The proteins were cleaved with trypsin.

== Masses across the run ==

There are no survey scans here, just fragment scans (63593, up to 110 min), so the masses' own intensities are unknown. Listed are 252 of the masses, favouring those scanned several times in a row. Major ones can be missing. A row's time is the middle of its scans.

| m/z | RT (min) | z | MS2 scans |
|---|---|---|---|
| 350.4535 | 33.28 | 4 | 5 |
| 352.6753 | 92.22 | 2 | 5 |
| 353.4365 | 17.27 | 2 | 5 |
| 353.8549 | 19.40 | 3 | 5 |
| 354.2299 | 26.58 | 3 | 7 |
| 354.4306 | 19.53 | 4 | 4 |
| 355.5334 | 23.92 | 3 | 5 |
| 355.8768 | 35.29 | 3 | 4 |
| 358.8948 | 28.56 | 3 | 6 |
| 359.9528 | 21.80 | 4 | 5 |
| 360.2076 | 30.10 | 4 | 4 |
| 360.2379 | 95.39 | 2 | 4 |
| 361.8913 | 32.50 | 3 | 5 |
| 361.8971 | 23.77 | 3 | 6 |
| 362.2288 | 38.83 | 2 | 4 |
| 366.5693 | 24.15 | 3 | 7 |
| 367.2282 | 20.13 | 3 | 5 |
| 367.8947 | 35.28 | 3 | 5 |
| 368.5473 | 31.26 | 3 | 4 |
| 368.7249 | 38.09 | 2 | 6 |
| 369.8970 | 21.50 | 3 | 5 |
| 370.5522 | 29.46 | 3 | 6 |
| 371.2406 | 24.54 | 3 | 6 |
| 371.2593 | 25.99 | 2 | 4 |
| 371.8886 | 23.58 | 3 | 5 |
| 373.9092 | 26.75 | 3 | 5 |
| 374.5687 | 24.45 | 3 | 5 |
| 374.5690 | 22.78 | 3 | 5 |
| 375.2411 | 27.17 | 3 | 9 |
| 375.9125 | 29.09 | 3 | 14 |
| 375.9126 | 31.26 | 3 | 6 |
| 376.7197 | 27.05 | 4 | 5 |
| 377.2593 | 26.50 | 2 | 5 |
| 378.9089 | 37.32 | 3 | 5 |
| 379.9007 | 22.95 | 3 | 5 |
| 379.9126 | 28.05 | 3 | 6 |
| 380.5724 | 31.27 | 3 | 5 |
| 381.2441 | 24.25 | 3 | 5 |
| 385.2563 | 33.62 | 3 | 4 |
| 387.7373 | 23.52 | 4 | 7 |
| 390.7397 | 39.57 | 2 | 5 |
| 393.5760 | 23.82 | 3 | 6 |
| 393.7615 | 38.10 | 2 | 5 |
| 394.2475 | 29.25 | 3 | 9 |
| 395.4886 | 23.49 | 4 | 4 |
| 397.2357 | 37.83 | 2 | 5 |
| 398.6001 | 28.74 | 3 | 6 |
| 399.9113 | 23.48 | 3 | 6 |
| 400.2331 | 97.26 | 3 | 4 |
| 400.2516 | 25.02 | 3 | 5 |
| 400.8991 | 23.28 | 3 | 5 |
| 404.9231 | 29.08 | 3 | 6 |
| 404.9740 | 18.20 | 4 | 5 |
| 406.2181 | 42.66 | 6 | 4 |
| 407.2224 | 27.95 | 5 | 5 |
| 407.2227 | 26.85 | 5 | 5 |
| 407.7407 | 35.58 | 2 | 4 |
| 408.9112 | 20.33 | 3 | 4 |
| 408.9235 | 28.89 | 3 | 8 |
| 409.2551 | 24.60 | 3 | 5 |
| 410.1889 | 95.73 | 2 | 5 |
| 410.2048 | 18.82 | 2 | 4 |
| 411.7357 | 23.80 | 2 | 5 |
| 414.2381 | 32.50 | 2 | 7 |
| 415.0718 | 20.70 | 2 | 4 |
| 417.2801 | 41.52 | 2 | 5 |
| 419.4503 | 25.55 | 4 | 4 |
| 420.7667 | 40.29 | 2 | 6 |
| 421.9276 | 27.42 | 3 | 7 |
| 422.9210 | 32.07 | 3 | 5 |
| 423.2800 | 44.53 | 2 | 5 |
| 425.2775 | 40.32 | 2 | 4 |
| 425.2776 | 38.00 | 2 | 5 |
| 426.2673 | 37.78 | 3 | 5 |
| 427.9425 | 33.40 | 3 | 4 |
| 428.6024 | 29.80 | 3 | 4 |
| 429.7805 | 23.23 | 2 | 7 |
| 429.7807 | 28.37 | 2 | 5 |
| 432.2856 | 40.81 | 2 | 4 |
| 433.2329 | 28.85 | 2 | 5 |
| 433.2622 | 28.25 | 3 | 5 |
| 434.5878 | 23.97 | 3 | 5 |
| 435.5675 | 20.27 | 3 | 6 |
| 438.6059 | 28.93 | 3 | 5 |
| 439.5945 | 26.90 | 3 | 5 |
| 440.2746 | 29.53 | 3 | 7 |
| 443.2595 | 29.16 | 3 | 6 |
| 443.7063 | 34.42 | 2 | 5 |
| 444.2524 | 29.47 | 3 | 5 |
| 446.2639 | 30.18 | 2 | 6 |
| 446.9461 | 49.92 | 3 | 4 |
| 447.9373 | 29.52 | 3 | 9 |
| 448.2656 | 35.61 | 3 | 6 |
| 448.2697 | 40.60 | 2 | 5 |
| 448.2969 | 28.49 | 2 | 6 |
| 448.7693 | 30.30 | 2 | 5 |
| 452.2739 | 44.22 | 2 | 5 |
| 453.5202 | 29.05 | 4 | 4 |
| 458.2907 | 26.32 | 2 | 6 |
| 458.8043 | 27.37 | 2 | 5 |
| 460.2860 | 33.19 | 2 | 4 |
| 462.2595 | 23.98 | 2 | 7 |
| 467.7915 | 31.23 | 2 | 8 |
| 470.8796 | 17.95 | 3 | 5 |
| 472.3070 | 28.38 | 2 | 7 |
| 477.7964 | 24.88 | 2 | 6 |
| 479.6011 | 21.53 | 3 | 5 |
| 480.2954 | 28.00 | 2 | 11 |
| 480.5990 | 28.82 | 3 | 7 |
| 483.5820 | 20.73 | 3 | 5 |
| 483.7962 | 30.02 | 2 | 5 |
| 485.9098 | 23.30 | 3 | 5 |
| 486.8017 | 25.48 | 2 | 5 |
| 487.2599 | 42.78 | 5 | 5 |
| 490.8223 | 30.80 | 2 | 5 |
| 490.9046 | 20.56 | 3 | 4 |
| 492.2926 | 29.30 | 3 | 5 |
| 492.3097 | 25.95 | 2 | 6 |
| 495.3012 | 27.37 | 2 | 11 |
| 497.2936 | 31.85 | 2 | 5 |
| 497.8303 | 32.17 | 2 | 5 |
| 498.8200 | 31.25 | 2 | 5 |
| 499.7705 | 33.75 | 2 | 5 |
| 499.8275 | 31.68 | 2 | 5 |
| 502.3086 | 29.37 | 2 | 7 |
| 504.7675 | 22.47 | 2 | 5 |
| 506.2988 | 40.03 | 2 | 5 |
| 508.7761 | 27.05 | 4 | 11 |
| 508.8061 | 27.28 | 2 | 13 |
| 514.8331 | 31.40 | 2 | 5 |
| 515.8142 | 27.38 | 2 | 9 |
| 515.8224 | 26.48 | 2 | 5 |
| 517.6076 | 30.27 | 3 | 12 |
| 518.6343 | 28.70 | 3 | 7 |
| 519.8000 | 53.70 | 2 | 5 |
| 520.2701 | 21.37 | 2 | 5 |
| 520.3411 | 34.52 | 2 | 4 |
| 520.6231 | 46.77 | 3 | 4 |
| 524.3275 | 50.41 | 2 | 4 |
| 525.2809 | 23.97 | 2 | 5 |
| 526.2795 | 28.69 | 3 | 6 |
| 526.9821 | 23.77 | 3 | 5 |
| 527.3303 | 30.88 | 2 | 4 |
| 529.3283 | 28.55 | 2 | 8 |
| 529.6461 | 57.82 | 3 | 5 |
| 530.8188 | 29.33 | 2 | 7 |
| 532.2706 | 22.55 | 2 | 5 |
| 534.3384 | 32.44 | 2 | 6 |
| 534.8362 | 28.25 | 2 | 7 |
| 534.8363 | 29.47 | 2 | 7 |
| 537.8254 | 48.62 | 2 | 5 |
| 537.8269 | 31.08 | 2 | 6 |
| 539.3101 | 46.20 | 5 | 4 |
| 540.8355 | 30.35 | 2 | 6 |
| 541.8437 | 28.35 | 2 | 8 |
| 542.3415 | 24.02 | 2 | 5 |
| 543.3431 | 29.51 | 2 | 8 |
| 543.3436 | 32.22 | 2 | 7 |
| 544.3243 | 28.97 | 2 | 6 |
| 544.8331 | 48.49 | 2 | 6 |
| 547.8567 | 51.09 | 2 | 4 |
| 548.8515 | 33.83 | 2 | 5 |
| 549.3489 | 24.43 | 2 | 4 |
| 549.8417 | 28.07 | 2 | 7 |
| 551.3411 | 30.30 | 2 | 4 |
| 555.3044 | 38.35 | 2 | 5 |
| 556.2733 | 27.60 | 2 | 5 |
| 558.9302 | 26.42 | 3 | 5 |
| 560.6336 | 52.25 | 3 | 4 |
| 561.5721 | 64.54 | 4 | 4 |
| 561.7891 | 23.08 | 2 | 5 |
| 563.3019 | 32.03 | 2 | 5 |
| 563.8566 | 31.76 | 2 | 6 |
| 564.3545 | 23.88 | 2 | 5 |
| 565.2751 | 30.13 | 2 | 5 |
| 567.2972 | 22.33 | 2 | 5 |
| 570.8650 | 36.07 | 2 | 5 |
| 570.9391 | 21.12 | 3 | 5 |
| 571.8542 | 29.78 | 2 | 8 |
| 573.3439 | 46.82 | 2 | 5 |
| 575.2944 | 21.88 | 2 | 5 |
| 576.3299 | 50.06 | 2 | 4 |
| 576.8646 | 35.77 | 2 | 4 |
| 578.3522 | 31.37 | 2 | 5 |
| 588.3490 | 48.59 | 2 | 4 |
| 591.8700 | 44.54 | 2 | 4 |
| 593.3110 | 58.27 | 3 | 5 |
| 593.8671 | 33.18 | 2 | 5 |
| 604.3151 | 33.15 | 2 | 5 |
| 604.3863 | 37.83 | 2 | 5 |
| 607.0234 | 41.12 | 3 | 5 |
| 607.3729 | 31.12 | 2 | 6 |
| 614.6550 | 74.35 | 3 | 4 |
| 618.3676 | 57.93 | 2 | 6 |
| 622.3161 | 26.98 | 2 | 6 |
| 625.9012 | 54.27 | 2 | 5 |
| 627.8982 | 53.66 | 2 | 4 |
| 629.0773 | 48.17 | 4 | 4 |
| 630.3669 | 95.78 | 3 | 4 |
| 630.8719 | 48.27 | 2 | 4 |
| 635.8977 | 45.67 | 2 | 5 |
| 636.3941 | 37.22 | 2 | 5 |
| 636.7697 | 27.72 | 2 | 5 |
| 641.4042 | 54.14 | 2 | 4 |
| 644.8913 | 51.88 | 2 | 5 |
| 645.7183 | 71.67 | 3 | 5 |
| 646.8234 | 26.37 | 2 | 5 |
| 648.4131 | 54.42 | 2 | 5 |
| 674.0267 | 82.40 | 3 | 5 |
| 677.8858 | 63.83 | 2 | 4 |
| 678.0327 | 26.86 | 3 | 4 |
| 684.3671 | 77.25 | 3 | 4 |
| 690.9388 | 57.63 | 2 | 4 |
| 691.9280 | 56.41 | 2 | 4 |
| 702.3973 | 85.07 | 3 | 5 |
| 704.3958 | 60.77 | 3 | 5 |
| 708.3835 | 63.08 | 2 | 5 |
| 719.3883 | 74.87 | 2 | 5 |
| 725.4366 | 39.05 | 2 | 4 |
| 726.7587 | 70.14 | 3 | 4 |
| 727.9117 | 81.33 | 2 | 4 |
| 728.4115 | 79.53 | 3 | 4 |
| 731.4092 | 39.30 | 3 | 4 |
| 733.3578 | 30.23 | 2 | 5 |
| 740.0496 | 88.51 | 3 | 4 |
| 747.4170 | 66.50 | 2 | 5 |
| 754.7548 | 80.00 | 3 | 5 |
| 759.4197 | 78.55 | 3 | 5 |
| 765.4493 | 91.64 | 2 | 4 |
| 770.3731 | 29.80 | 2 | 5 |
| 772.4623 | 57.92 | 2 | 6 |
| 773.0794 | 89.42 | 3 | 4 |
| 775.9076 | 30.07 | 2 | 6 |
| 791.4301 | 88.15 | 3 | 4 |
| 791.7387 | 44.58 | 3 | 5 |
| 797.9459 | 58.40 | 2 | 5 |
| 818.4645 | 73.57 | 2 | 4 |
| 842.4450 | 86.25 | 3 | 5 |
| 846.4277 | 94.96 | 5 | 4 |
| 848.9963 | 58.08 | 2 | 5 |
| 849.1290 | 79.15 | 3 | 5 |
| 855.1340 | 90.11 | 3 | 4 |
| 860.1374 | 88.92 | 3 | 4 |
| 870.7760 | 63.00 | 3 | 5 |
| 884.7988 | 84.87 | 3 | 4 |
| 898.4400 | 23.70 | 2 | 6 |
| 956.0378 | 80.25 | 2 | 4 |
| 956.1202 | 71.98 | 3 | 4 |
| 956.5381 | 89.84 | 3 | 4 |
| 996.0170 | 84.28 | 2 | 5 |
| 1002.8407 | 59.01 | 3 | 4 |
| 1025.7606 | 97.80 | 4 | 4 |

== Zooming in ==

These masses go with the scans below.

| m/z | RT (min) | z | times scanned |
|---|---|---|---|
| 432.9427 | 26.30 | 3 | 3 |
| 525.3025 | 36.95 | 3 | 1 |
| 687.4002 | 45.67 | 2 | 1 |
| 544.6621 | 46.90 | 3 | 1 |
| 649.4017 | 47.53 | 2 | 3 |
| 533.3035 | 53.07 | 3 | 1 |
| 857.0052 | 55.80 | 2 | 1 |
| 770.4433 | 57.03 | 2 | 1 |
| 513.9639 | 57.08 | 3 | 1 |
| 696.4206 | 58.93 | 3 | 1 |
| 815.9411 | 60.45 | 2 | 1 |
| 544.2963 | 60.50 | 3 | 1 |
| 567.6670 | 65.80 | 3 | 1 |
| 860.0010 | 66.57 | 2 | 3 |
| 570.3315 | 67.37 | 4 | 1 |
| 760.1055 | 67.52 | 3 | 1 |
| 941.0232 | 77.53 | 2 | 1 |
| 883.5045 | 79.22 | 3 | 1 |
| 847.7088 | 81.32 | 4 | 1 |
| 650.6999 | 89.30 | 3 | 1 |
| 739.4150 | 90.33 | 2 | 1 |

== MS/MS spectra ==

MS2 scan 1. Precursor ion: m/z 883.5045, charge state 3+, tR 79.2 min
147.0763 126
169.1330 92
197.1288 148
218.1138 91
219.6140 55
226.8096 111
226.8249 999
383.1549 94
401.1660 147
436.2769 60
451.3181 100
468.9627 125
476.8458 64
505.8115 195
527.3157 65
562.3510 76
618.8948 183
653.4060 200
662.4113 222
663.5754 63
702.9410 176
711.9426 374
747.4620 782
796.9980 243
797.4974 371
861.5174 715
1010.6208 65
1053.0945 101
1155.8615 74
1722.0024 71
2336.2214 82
Peaks accounted for: y1 +Q (147.0763), y2 +A (218.1138), y5 +PVI (527.3157), b4 (1010.6208), b4(2+) (505.8115), b5(2+) +L (562.3510), b6(2+) +I (618.8948), b7(2+) +S (662.4113), b8(2+) +V (711.9426), b9(2+) +A (747.4620), b10(2+) +V (796.9980), b11(2+) +E (861.5174), b7-H2O(2+) (653.4060), b8-H2O(2+) (702.9410), b15-NH3(2+) (1053.0945), internal PV-CO (169.1330), internal PV (197.1288), internal PTDS (401.1660), b10(2+) iso1 (797.4974)
Suggested sequence: [+304.2071]-GK[+304.2071]TDLISVAVEPTDSPVIAQ (confidence 99%)

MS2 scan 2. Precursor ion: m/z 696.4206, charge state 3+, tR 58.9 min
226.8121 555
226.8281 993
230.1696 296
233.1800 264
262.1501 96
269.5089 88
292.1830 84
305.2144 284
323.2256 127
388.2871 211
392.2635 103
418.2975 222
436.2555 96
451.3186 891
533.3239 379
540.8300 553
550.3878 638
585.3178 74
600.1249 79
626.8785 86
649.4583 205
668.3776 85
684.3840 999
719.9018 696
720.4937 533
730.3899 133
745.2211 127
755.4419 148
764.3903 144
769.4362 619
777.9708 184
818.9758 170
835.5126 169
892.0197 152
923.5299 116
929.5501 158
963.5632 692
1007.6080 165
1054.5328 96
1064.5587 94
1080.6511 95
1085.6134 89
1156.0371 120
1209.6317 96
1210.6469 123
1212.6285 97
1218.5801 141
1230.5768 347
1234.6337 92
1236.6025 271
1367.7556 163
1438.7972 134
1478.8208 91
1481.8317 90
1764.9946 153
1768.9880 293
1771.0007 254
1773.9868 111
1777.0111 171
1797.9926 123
Peaks accounted for: y1 +K[+304.2071] (451.3186), y2 +V (550.3878), y3 +V (649.4583), y4 +A (720.4937), y5 +D (835.5126), y7 +TA (1007.6080), y9(2+) +K[+304.2071]D (777.9708), b1 +[+304.2071]-L (418.2975), b2 +D (533.3239), b4 +K[+304.2071]D (1080.6511), b4(2+) (540.8300), b6(2+) +TA (626.8785), b7 +D (1367.7556), b7(2+) (684.3840), b8 +A (1438.7972), b8(2+) (719.9018), b9(2+) +V (769.4362), b10(2+) +V (818.9758), tag ion (305.2144)
Suggested sequence: [+304.2071]-LDK[+304.2071]DTADAVVK[+304.2071] (confidence 95%)

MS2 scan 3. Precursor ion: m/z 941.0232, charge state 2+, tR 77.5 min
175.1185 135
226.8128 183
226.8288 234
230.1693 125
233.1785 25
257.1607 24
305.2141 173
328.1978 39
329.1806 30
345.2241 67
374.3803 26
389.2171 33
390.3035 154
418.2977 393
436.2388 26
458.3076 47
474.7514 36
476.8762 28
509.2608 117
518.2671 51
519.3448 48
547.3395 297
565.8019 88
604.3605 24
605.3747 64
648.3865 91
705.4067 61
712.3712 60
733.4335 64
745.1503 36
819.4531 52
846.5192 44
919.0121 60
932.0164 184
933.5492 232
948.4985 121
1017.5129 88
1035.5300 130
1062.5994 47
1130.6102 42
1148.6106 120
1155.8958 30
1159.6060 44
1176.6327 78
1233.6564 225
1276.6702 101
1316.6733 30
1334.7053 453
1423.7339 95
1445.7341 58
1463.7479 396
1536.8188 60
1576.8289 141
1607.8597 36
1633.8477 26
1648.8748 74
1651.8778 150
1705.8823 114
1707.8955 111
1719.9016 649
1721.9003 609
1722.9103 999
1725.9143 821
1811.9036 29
Peaks accounted for: y1 +R (175.1185), y3 +AV (345.2241), y4 +I (458.3076), y5 +F (605.3747), y6 +Q (733.4335), y7 +L (846.5192), y8 +S (933.5492), y9 +E (1062.5994), y10 +N (1176.6327), y11 +G (1233.6564), y12 +T (1334.7053), y13 +E (1463.7479), b1 +[+304.2071]-L (418.2977), b2 +E (547.3395), b3 +T (648.3865), b4 +G (705.4067), b5 +N (819.4531), b6 +E (948.4985), b7 +S (1035.5300), b8 +L (1148.6106), b9 +Q (1276.6702), b10 +F (1423.7339), b11 +I (1536.8188), b12 +A (1607.8597), y2-NH3 (257.1607), y3-NH3 (328.1978), y10-NH3 (1159.6060), y13-H2O (1445.7341), b7-H2O (1017.5129), a1 (390.3035), a2 (519.3448), precursor-H2O(2+) (932.0164), internal SLQ (329.1806), internal LQF (389.2171), tag ion (305.2141)
Suggested sequence: [+304.2071]-LETGNESLQFIAVR (confidence 99%)

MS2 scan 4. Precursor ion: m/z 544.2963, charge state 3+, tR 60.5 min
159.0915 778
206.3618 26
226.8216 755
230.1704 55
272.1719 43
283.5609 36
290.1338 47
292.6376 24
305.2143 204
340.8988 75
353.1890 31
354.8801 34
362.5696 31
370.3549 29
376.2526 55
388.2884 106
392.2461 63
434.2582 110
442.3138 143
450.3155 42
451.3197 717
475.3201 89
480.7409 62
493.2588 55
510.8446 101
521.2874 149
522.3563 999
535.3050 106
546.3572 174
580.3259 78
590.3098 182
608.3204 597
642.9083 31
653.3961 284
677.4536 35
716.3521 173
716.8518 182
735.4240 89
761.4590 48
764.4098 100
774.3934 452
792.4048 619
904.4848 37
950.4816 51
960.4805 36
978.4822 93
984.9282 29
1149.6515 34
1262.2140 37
Peaks accounted for: y1 +K[+304.2071] (451.3197), y2 +A (522.3563), y3 +M (653.3961), b1 +[+304.2071]-S (392.2461), b2 +E (521.2874), b3 +S (608.3204), b5 +PS (792.4048), b6 +W (978.4822), b3-H2O (590.3098), b5-H2O (774.3934), b6-H2O (960.4805), a3 (580.3259), a5 (764.4098), imm(W) (159.0915), tag ion (305.2143)
Suggested sequence: [+304.2071]-SESPSWMAK[+304.2071] (confidence 99%)

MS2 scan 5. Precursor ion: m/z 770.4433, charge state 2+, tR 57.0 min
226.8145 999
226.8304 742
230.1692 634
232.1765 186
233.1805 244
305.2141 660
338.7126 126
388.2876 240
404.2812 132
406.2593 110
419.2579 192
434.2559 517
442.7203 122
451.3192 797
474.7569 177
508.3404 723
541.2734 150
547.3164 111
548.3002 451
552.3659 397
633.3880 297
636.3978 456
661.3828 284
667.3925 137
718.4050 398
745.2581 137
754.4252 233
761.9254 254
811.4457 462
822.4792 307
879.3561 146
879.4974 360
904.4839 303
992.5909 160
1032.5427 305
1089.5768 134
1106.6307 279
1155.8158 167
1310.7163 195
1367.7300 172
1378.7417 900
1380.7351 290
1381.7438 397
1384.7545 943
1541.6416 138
Peaks accounted for: y1 +K[+304.2071] (451.3192), y2 +G (508.3404), y3 +Q (636.3978), y4 +W (822.4792), y5 +G (879.4974), y6 +L (992.5909), y7 +N (1106.6307), b1 +[+304.2071]-E (434.2559), b2 +N (548.3002), b3 +L (661.3828), b4 +G (718.4050), b5 +W (904.4839), b6 +Q (1032.5427), a1 (406.2593), a3 (633.3880), precursor-NH3(2+) (761.9254), tag ion (305.2141)
Suggested sequence: [+304.2071]-ENLGWQGK[+304.2071] (confidence 99%)

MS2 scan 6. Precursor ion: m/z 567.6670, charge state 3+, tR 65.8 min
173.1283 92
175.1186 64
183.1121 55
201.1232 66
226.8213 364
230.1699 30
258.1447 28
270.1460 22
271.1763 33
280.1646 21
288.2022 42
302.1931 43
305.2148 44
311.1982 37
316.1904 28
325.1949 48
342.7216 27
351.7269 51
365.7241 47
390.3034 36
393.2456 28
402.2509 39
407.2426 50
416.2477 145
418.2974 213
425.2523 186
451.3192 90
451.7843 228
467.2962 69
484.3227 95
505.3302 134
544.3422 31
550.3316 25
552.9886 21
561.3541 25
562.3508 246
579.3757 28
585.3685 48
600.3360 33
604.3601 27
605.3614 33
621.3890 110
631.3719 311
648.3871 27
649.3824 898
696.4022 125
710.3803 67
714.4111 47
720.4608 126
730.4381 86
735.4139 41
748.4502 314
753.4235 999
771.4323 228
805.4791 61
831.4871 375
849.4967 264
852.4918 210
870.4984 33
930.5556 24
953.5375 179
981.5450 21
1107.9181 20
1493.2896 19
Peaks accounted for: y1 +R (175.1186), y2 +I (288.2022), y4 +PV (484.3227), y5 +T (585.3685), y6 +E[-18.0106] (696.4022), y7 +G (753.4235), y8 +V (852.4918), y9 +T (953.5375), b1 +[+304.2071]-L (418.2974), b2 +S (505.3302), b3 +G (562.3508), b4 +S (649.3824), b5 +V (748.4502), b6 +T (849.4967), y2-NH3 (271.1763), y4-NH3 (467.2962), y7-H2O (735.4139), b3-H2O (544.3422), b4-H2O (631.3719), b5-H2O (730.4381), b6-H2O (831.4871), b7-H2O (930.5556), a1 (390.3034), a4 (621.3890), a5 (720.4608), internal VT-CO (173.1283), internal VT-H2O (183.1121), internal VT (201.1232), internal TVG (258.1447), tag ion (305.2148)
Suggested sequence: [+304.2071]-LSGSVTVGE[-18.0106]TPVIR (confidence 45%); alternatively [+304.2071]-LSGSVTVGET[-18.0106]PVIR (confidence 20%); alternatively something else (confidence 35%)
These differ only in where the modification sits.

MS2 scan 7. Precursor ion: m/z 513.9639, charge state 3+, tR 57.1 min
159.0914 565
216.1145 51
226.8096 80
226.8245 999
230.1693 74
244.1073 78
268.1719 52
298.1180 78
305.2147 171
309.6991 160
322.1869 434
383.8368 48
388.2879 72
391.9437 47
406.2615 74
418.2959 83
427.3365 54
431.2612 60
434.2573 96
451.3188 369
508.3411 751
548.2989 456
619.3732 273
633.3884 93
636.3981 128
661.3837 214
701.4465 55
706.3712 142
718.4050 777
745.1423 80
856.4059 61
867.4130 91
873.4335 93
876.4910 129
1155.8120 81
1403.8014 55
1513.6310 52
Same neutral mass as scan 5, at another charge and at about the same time. Shared peaks include that scan's b1, b2, b3, b4, y1, y2 and y3.
Peaks accounted for: y1 +K[+304.2071] (451.3188), y2 +G (508.3411), y3 +Q (636.3981), b1 +[+304.2071]-E (434.2573), b2 +N (548.2989), b3 +L (661.3837), b4 +G (718.4050), y3-NH3 (619.3732), a1 (406.2615), a3 (633.3884), internal GW-CO (216.1145), internal GW (244.1073), imm(W) (159.0914), tag ion (305.2147)
Suggested sequence: [+304.2071]-ENLGWQGK[+304.2071] (confidence 99%)

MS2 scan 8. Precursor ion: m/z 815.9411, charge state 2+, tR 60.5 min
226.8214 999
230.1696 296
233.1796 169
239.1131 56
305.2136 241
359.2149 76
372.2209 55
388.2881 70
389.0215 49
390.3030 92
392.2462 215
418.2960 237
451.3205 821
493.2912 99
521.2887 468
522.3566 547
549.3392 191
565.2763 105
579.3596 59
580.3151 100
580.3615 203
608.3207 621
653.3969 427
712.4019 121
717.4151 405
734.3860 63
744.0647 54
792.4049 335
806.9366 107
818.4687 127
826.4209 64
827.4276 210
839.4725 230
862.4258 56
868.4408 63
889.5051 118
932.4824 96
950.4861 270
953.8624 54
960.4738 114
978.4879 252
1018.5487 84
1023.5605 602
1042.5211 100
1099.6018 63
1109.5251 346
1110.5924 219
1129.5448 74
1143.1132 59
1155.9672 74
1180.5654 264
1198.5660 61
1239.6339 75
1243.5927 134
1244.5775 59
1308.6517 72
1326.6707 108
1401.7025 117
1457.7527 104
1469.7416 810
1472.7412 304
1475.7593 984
Same neutral mass as scan 4, in a different charge state and at about the same time. Shared peaks include scan 4's b1, b2, b3, b5, b6, y1, y2 and y3.
Peaks accounted for: y1 +K[+304.2071] (451.3205), y2 +A (522.3566), y3 +M (653.3969), y4 +W (839.4725), y6 +PS (1023.5605), y7 +S (1110.5924), y8 +E (1239.6339), b1 +[+304.2071]-S (392.2462), b2 +E (521.2887), b3 +S (608.3207), b5 +PS (792.4049), b6 +W (978.4879), b7 +M (1109.5251), b8 +A (1180.5654), b6-H2O (960.4738), a2 (493.2912), a6 (950.4861), precursor-H2O(2+) (806.9366), tag ion (305.2136)
Suggested sequence: [+304.2071]-SESPSWMAK[+304.2071] (confidence 99%)
Likely co-fragmented peptide: [+304.2071]-IMYDTNSNWEATHEK[+304.2071]/3 at m/z 816.41, with b2 (549.3392), y2 (580.3615), b3 (712.4019), y4 (818.4687), b4 (827.4276), y5 (889.5051), y6 (1018.5487), b6 (1042.5211), b7 (1129.5448), b8 (1243.5927)

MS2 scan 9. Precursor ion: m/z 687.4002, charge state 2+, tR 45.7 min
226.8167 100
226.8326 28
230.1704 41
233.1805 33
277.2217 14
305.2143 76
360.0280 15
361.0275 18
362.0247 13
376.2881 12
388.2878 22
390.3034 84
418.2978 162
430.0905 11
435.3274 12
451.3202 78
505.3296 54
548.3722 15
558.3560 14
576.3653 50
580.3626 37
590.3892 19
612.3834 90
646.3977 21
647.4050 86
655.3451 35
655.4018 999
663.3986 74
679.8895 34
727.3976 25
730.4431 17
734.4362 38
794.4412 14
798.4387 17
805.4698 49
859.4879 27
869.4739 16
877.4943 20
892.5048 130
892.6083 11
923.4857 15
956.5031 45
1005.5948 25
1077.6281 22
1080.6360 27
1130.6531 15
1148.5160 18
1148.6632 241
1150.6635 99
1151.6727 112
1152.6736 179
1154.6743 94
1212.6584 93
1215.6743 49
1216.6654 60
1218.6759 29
Peaks accounted for: y1 +K[+304.2071] (451.3202), y2 +E (580.3626), y3 +M[+15.9949] (727.3976), y4 +A (798.4387), y5 +A (869.4739), y6 +S (956.5031), b1 +[+304.2071]-I (418.2978), b2 +S (505.3296), b3 +A (576.3653), b4 +A (647.4050), b5 +M[+15.9949] (794.4412), b6 +E (923.4857), y3-CH4SO (663.3986), y4-CH4SO (734.4362), y5-CH4SO (805.4698), y6-CH4SO (892.5048), b3-H2O (558.3560), b5-CH4SO (730.4431), b6-CH4SO (859.4879), a1 (390.3034), a3 (548.3722), precursor-CH4SO(2+) (655.4018), tag ion (305.2143)
Suggested sequence: [+304.2071]-ISAAM[+15.9949]EK[+304.2071] (confidence 99%)

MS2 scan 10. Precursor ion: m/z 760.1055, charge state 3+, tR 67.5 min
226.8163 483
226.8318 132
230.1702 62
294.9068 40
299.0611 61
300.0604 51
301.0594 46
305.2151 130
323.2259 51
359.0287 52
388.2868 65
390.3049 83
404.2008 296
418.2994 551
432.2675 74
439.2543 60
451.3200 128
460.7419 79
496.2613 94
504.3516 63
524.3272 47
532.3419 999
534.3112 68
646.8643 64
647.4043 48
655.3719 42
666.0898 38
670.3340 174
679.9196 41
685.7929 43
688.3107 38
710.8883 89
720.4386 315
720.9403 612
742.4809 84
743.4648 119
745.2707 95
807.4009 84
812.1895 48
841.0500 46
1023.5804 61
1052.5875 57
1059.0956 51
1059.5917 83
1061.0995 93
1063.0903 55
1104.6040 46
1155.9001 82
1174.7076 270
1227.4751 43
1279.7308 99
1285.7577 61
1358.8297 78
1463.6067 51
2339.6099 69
Peaks accounted for: y7 (1174.7076), y9 +AL (1358.8297), y9(2+) (679.9196), b3 +[+304.2071]-YSD (670.3340), b4 +H (807.4009), b4(2+) (404.2008), b5(2+) +I (460.7419), b6(2+) +A (496.2613), b7 +L (1104.6040), tag ion (305.2151)
Suggested sequence: [+304.2071]-YSDHIALPVEIEK[+304.2071]R (confidence 90%)

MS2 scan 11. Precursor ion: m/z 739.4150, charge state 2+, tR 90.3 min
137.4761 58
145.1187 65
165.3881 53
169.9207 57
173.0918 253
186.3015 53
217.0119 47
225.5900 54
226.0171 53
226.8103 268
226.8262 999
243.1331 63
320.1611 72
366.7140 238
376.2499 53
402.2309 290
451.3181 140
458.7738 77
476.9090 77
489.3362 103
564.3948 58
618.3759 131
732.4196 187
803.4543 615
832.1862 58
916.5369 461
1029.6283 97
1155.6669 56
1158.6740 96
Peaks accounted for: y2 +PG (173.0918), y3 +F (320.1611), b1 +[+304.2071]-A (376.2499), b2 +L (489.3362), b3 +E (618.3759), b4 +N (732.4196), b5 +A (803.4543), b6 +L (916.5369), b7 +L (1029.6283), b8 +E (1158.6740), internal LE (243.1331)
Suggested sequence: [+304.2071]-ALENALLEFPG (confidence 99%)

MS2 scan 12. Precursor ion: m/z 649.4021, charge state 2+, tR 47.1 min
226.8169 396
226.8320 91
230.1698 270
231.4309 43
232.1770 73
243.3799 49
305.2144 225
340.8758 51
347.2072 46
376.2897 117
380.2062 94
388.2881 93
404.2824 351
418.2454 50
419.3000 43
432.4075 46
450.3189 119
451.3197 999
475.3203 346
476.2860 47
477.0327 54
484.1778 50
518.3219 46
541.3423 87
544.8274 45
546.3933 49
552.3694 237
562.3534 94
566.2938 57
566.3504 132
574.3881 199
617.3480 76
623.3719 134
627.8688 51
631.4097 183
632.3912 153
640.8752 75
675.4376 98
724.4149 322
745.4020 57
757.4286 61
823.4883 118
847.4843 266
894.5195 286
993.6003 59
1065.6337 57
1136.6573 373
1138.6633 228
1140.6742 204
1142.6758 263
Peaks accounted for: y1 +K[+304.2071] (451.3197), y2 +N[+0.9840] (566.3504), y3 +G (623.3719), y4 +T (724.4149), y5 +V (823.4883), y6 +A (894.5195), b1 +[+304.2071]-V (404.2824), b2 +A (475.3203), b3 +V (574.3881), b4 +T (675.4376), b6 +GN[+0.9840] (847.4843), a1 (376.2897), a3 (546.3933), tag ion (305.2144)
Suggested sequence: [+304.2071]-VAVTGN[+0.9840]K[+304.2071] (confidence 99%)

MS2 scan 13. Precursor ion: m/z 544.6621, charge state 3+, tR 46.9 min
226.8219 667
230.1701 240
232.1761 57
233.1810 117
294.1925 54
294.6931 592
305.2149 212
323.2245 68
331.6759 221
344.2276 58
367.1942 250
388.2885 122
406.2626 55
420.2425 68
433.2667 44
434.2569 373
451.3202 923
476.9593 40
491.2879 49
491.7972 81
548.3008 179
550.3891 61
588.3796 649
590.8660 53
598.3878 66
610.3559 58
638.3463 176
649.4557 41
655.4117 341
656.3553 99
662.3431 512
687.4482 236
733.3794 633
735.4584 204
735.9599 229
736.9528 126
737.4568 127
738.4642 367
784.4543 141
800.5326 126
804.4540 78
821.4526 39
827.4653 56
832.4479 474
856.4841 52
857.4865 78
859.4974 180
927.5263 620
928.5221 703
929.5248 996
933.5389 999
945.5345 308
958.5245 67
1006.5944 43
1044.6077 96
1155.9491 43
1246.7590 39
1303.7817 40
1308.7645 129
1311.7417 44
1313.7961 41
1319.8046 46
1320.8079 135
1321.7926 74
Peaks accounted for: y1 +K[+304.2071] (451.3202), y2 +H (588.3796), y2(2+) (294.6931), y3 +V (687.4482), y3(2+) (344.2276), y4 +L (800.5326), b1 +[+304.2071]-E (434.2569), b2 +N (548.3008), b3 +N (662.3431), b4 +A (733.3794), b5 +V (832.4479), b6 +L (945.5345), b7 +V (1044.6077), b6-H2O (927.5263), a1 (406.2626), a5 (804.4540), tag ion (305.2149), b6-H2O iso1 (928.5221)
Suggested sequence: [+304.2071]-ENNAVLVHK[+304.2071] (confidence 99%)

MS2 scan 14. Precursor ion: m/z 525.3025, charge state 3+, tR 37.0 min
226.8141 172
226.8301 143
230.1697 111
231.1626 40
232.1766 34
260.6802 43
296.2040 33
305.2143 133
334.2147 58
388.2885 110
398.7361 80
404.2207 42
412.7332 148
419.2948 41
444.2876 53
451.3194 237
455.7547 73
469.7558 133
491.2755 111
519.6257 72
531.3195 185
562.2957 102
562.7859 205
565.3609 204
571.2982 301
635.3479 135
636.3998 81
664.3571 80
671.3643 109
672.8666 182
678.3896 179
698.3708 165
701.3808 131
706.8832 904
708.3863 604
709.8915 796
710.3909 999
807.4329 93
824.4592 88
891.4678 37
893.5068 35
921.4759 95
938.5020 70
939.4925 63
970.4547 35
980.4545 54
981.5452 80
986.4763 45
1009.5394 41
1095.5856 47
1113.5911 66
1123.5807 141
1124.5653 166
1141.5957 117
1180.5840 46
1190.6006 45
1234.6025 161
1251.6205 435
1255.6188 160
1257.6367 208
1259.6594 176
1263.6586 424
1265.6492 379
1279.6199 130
Peaks accounted for: y1 +K[+304.2071] (451.3194), y2 +N (565.3609), y3 +A (636.3998), y7 (1113.5911), b1(2+) +[+304.2071]-R (231.1626), b4 +SFE (824.4592), b4(2+) (412.7332), b5 +N (938.5020), b5(2+) (469.7558), b6 +A (1009.5394), b7 +N (1123.5807), b7(2+) (562.2957), y7-H2O (1095.5856), b2-NH3 (531.3195), b3-NH3 (678.3896), b4-NH3 (807.4329), b4-NH3(2+) (404.2207), b5-NH3 (921.4759), a6 (981.5452), precursor-NH3(3+) (519.6257), tag ion (305.2143)
Suggested sequence: [+304.2071]-RSFENANK[+304.2071] (confidence 99%)

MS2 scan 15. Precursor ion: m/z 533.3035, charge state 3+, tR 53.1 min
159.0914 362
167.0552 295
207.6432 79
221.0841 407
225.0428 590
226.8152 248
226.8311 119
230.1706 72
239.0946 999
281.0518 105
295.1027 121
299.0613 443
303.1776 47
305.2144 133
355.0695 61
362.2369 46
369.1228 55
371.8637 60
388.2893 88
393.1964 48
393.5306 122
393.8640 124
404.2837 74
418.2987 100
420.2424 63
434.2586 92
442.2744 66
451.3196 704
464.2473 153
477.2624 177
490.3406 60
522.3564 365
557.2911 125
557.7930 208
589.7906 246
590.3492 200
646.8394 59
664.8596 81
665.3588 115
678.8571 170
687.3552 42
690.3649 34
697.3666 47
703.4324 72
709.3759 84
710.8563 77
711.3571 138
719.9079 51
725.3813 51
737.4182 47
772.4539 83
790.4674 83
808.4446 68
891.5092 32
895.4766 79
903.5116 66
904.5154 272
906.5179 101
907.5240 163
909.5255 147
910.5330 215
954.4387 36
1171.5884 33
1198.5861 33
Peaks accounted for: y6 (709.3759), y7 +V (808.4446), y8 +S (895.4766), b1 +[+304.2071]-G (362.2369), b2 +D (477.2624), b3 +L (590.3492), b4 +L (703.4324), b5 +S (790.4674), b5-H2O (772.4539), tag ion (305.2144)
Suggested sequence: [+304.2071]-GDLLSVQAHTPR (confidence 90%)

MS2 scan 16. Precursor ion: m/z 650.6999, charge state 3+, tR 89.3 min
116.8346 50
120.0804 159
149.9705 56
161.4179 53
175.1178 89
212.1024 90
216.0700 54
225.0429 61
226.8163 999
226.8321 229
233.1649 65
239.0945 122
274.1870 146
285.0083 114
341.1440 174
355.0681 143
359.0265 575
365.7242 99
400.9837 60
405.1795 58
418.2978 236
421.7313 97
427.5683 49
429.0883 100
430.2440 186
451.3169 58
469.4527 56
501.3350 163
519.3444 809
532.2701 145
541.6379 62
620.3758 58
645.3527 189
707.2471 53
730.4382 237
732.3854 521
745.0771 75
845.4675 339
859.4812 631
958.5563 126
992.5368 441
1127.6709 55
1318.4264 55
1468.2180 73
Peaks accounted for: y1 +R (175.1178), y2 +V (274.1870), y4 +Q[+0.9840]E (532.2701), y5 +I (645.3527), y6 +S (732.3854), y7 +L (845.4675), y8 +F (992.5368), b1 +[+304.2071]-L (418.2978), b2 +T (519.3444), b4 +PN (730.4382), b5 +E (859.4812), b6 +V (958.5563), b2-H2O (501.3350), internal PN (212.1024), internal PNE (341.1440), imm(F) (120.0804)
Suggested sequence: [+304.2071]-LTPNEVFLSIQ[+0.9840]EVR (confidence 98%)

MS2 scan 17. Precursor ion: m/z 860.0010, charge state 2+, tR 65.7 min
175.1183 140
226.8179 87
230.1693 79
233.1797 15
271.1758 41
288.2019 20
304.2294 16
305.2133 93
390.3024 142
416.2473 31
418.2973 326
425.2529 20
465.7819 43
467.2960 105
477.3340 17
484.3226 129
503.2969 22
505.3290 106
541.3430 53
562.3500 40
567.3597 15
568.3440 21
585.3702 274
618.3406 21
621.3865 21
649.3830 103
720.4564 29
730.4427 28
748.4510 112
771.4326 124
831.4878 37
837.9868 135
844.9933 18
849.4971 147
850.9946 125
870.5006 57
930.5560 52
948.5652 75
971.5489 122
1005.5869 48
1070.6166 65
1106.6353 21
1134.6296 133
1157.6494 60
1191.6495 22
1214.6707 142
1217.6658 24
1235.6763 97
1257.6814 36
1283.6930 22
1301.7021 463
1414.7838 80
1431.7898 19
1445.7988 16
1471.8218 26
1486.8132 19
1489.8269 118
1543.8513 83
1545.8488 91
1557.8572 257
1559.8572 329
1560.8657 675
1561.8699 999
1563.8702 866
Peaks accounted for: y1 +R (175.1183), y2 +I (288.2019), y4 +PV (484.3226), y5 +T (585.3702), y7 +GE (771.4326), y8 +V (870.5006), y9 +T (971.5489), y10 +V (1070.6166), y11 +S (1157.6494), y12 +G (1214.6707), y13 +S (1301.7021), b1 +[+304.2071]-L (418.2973), b2 +S (505.3290), b3 +G (562.3500), b4 +S (649.3830), b5 +V (748.4510), b6 +T (849.4971), b7 +V (948.5652), b8 +G (1005.5869), b9 +E (1134.6296), b10 +T (1235.6763), b12 +PV (1431.7898), y2-NH3 (271.1758), y4-NH3 (467.2960), y5-H2O (567.3597), y5-NH3 (568.3440), y13-H2O (1283.6930), b5-H2O (730.4427), b6-H2O (831.4878), b7-H2O (930.5560), b10-H2O (1217.6658), a1 (390.3024), a2 (477.3340), a4 (621.3865), a5 (720.4564), a9 (1106.6353), precursor-H2O(2+) (850.9946), tag ion (305.2133)
Suggested sequence: [+304.2071]-LSGSVTVGETPVIR (confidence 99%)

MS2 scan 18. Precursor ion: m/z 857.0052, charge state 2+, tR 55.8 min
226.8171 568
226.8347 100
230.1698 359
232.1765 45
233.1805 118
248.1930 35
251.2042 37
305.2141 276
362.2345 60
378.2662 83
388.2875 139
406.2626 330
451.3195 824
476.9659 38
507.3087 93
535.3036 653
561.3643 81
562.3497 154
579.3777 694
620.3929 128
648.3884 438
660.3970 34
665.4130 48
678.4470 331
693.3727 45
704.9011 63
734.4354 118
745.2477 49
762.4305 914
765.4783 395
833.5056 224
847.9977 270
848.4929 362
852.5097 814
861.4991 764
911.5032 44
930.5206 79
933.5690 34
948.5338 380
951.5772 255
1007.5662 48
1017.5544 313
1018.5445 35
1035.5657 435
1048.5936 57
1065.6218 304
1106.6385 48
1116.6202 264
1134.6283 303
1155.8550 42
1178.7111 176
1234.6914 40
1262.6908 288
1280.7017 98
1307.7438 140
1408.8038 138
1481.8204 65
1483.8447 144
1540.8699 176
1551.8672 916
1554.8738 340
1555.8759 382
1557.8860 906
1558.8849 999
Peaks accounted for: y1 +K[+304.2071] (451.3195), y2 +Q (579.3777), y3 +V (678.4470), y4 +S (765.4783), y5 +S (852.5097), y6 +V (951.5772), y7 +N (1065.6218), y8 +L (1178.7111), y9 +E (1307.7438), b1 +[+304.2071]-T (406.2626), b2 +E (535.3036), b3 +L (648.3884), b4 +N (762.4305), b5 +V (861.4991), b6 +S (948.5338), b7 +S (1035.5657), b8 +V (1134.6283), b9 +Q (1262.6908), y2-H2O (561.3643), y2-NH3 (562.3497), y6-H2O (933.5690), y7-NH3 (1048.5936), b6-H2O (930.5206), b7-H2O (1017.5544), b7-NH3 (1018.5445), b8-H2O (1116.6202), a1 (378.2662), a2 (507.3087), a3 (620.3929), a4 (734.4354), a5 (833.5056), a7 (1007.5662), a8 (1106.6385), a9 (1234.6914), precursor-H2O(2+) (847.9977), precursor-NH3(2+) (848.4929), tag ion (305.2141)
Suggested sequence: [+304.2071]-TELNVSSVQK[+304.2071] (confidence 99%)

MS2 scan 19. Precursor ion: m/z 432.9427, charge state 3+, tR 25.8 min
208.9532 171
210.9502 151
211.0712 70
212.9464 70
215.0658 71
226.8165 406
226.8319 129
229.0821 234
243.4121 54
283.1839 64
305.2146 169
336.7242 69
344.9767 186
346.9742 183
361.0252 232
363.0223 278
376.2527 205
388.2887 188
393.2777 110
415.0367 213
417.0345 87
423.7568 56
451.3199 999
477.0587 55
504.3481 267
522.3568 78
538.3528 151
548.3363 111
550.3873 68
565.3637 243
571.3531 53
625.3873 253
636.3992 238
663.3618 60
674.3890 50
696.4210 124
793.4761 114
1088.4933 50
Peaks accounted for: y1 +K[+304.2071] (451.3199), y2 +S (538.3528), y3 +S (625.3873), y4 +A (696.4210), y5 +P (793.4761), b2 +AK[+304.2071] (504.3481), b4(2+) +PA (336.7242), b6(2+) +SS (423.7568), tag ion (305.2146)
Suggested sequence: AK[+304.2071]PASSK[+304.2071] (confidence 99%)

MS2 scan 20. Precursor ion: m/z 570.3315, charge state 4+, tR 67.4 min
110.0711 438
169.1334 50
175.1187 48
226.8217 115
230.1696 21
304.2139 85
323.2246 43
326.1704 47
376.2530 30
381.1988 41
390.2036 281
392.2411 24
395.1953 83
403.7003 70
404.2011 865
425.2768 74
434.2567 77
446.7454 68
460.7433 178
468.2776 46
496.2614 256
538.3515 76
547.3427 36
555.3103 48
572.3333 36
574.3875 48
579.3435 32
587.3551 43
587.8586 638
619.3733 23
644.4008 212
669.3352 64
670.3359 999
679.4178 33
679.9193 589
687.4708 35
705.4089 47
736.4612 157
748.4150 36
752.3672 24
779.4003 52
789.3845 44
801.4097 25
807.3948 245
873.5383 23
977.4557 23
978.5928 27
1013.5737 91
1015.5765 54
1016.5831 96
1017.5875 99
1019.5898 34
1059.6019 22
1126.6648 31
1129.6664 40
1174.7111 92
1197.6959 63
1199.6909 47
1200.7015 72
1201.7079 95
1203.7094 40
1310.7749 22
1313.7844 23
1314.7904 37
Same neutral mass as scan 10, in a different charge state and at about the same time. Shared peaks include that scan's b3, b4, b4(2+), b5(2+), b6(2+), y7 and y9(2+).
Peaks accounted for: y1 +R (175.1187), y2(2+) +K[+304.2071] (304.2139), y3 +E (736.4612), y4(2+) +I (425.2768), y5 +E (978.5928), y7 +PV (1174.7111), y7(2+) (587.8586), y7(3+) (392.2411), y8(2+) +L (644.4008), y9(2+) +A (679.9193), b1 +[+304.2071]-Y (468.2776), b2 +S (555.3103), b3 +D (670.3359), b4 +H (807.3948), b4(2+) (404.2011), b5(2+) +I (460.7433), b6(2+) +A (496.2614), y7-NH3(2+) (579.3435), b4-H2O (789.3845), b4-H2O(2+) (395.1953), a4 (779.4003), internal PVE (326.1704), imm(H) (110.0711)
Suggested sequence: [+304.2071]-YSDHIALPVEIEK[+304.2071]R (confidence 99%)
Likely co-fragmented peptide: [+304.2071]-AVVLADEGISK[+304.2071]/3 at m/z 570.68, with y2 (538.3515), b3 (574.3875), b4 (687.4708), b6 (873.5383), b8 (1059.6019)

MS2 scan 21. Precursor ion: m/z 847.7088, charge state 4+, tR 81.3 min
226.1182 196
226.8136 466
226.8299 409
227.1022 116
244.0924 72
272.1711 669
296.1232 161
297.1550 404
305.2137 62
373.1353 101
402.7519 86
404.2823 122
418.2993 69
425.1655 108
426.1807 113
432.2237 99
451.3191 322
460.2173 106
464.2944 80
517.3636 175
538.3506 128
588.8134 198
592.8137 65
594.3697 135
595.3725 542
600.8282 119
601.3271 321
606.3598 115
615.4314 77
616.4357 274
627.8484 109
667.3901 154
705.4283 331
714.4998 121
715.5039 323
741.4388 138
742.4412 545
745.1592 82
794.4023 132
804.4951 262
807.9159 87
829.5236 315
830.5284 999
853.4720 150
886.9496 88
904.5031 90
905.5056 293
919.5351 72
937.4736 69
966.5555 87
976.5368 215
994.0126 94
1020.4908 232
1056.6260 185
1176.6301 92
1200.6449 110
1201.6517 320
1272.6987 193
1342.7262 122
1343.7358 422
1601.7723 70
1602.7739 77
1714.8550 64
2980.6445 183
Peaks accounted for: y2 +PR (272.1711), y8 (1272.6987), y12 (1714.8550), b1 +[+304.2071]-I (418.2993), b3 +GM (606.3598), b4 +V (705.4283), b5 +V (804.4951), b6 +D (919.5351), b8 +QE (1176.6301), y8-H2O(2+) (627.8484), tag ion (305.2137)
Suggested sequence: [+304.2071]-IGMVVDQELLITGTPDETK[+304.2071]NHTDPR (confidence 90%)

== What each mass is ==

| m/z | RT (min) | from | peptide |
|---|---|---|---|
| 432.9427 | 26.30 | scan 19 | AK[+304.2071]PASSK[+304.2071] |
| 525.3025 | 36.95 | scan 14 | [+304.2071]-RSFENANK[+304.2071] |
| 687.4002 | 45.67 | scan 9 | [+304.2071]-ISAAM[+15.9949]EK[+304.2071] |
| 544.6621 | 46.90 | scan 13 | [+304.2071]-ENNAVLVHK[+304.2071] |
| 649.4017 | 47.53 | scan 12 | [+304.2071]-VAVTGN[+0.9840]K[+304.2071] |
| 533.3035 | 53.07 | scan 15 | [+304.2071]-GDLLSVQAHTPR |
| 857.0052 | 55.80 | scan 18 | [+304.2071]-TELNVSSVQK[+304.2071] |
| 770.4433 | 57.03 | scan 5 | [+304.2071]-ENLGWQGK[+304.2071] |
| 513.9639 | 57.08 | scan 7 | [+304.2071]-ENLGWQGK[+304.2071] |
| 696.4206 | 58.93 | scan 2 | [+304.2071]-LDK[+304.2071]DTADAVVK[+304.2071] |
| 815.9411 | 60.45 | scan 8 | [+304.2071]-SESPSWMAK[+304.2071] |
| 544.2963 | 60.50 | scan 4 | [+304.2071]-SESPSWMAK[+304.2071] |
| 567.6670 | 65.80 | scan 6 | [+304.2071]-LSGSVTVGE[-18.0106]TPVIR (only a guess) |
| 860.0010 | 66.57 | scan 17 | [+304.2071]-LSGSVTVGETPVIR |
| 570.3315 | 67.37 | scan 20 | [+304.2071]-YSDHIALPVEIEK[+304.2071]R |
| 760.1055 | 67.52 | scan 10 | [+304.2071]-YSDHIALPVEIEK[+304.2071]R |
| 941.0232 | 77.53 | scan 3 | [+304.2071]-LETGNESLQFIAVR |
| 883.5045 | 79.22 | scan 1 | [+304.2071]-GK[+304.2071]TDLISVAVEPTDSPVIAQ |
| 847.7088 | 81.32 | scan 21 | [+304.2071]-IGMVVDQELLITGTPDETK[+304.2071]NHTDPR |
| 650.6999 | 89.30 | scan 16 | [+304.2071]-LTPNEVFLSIQ[+0.9840]EVR |
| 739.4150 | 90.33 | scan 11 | [+304.2071]-ALENALLEFPG |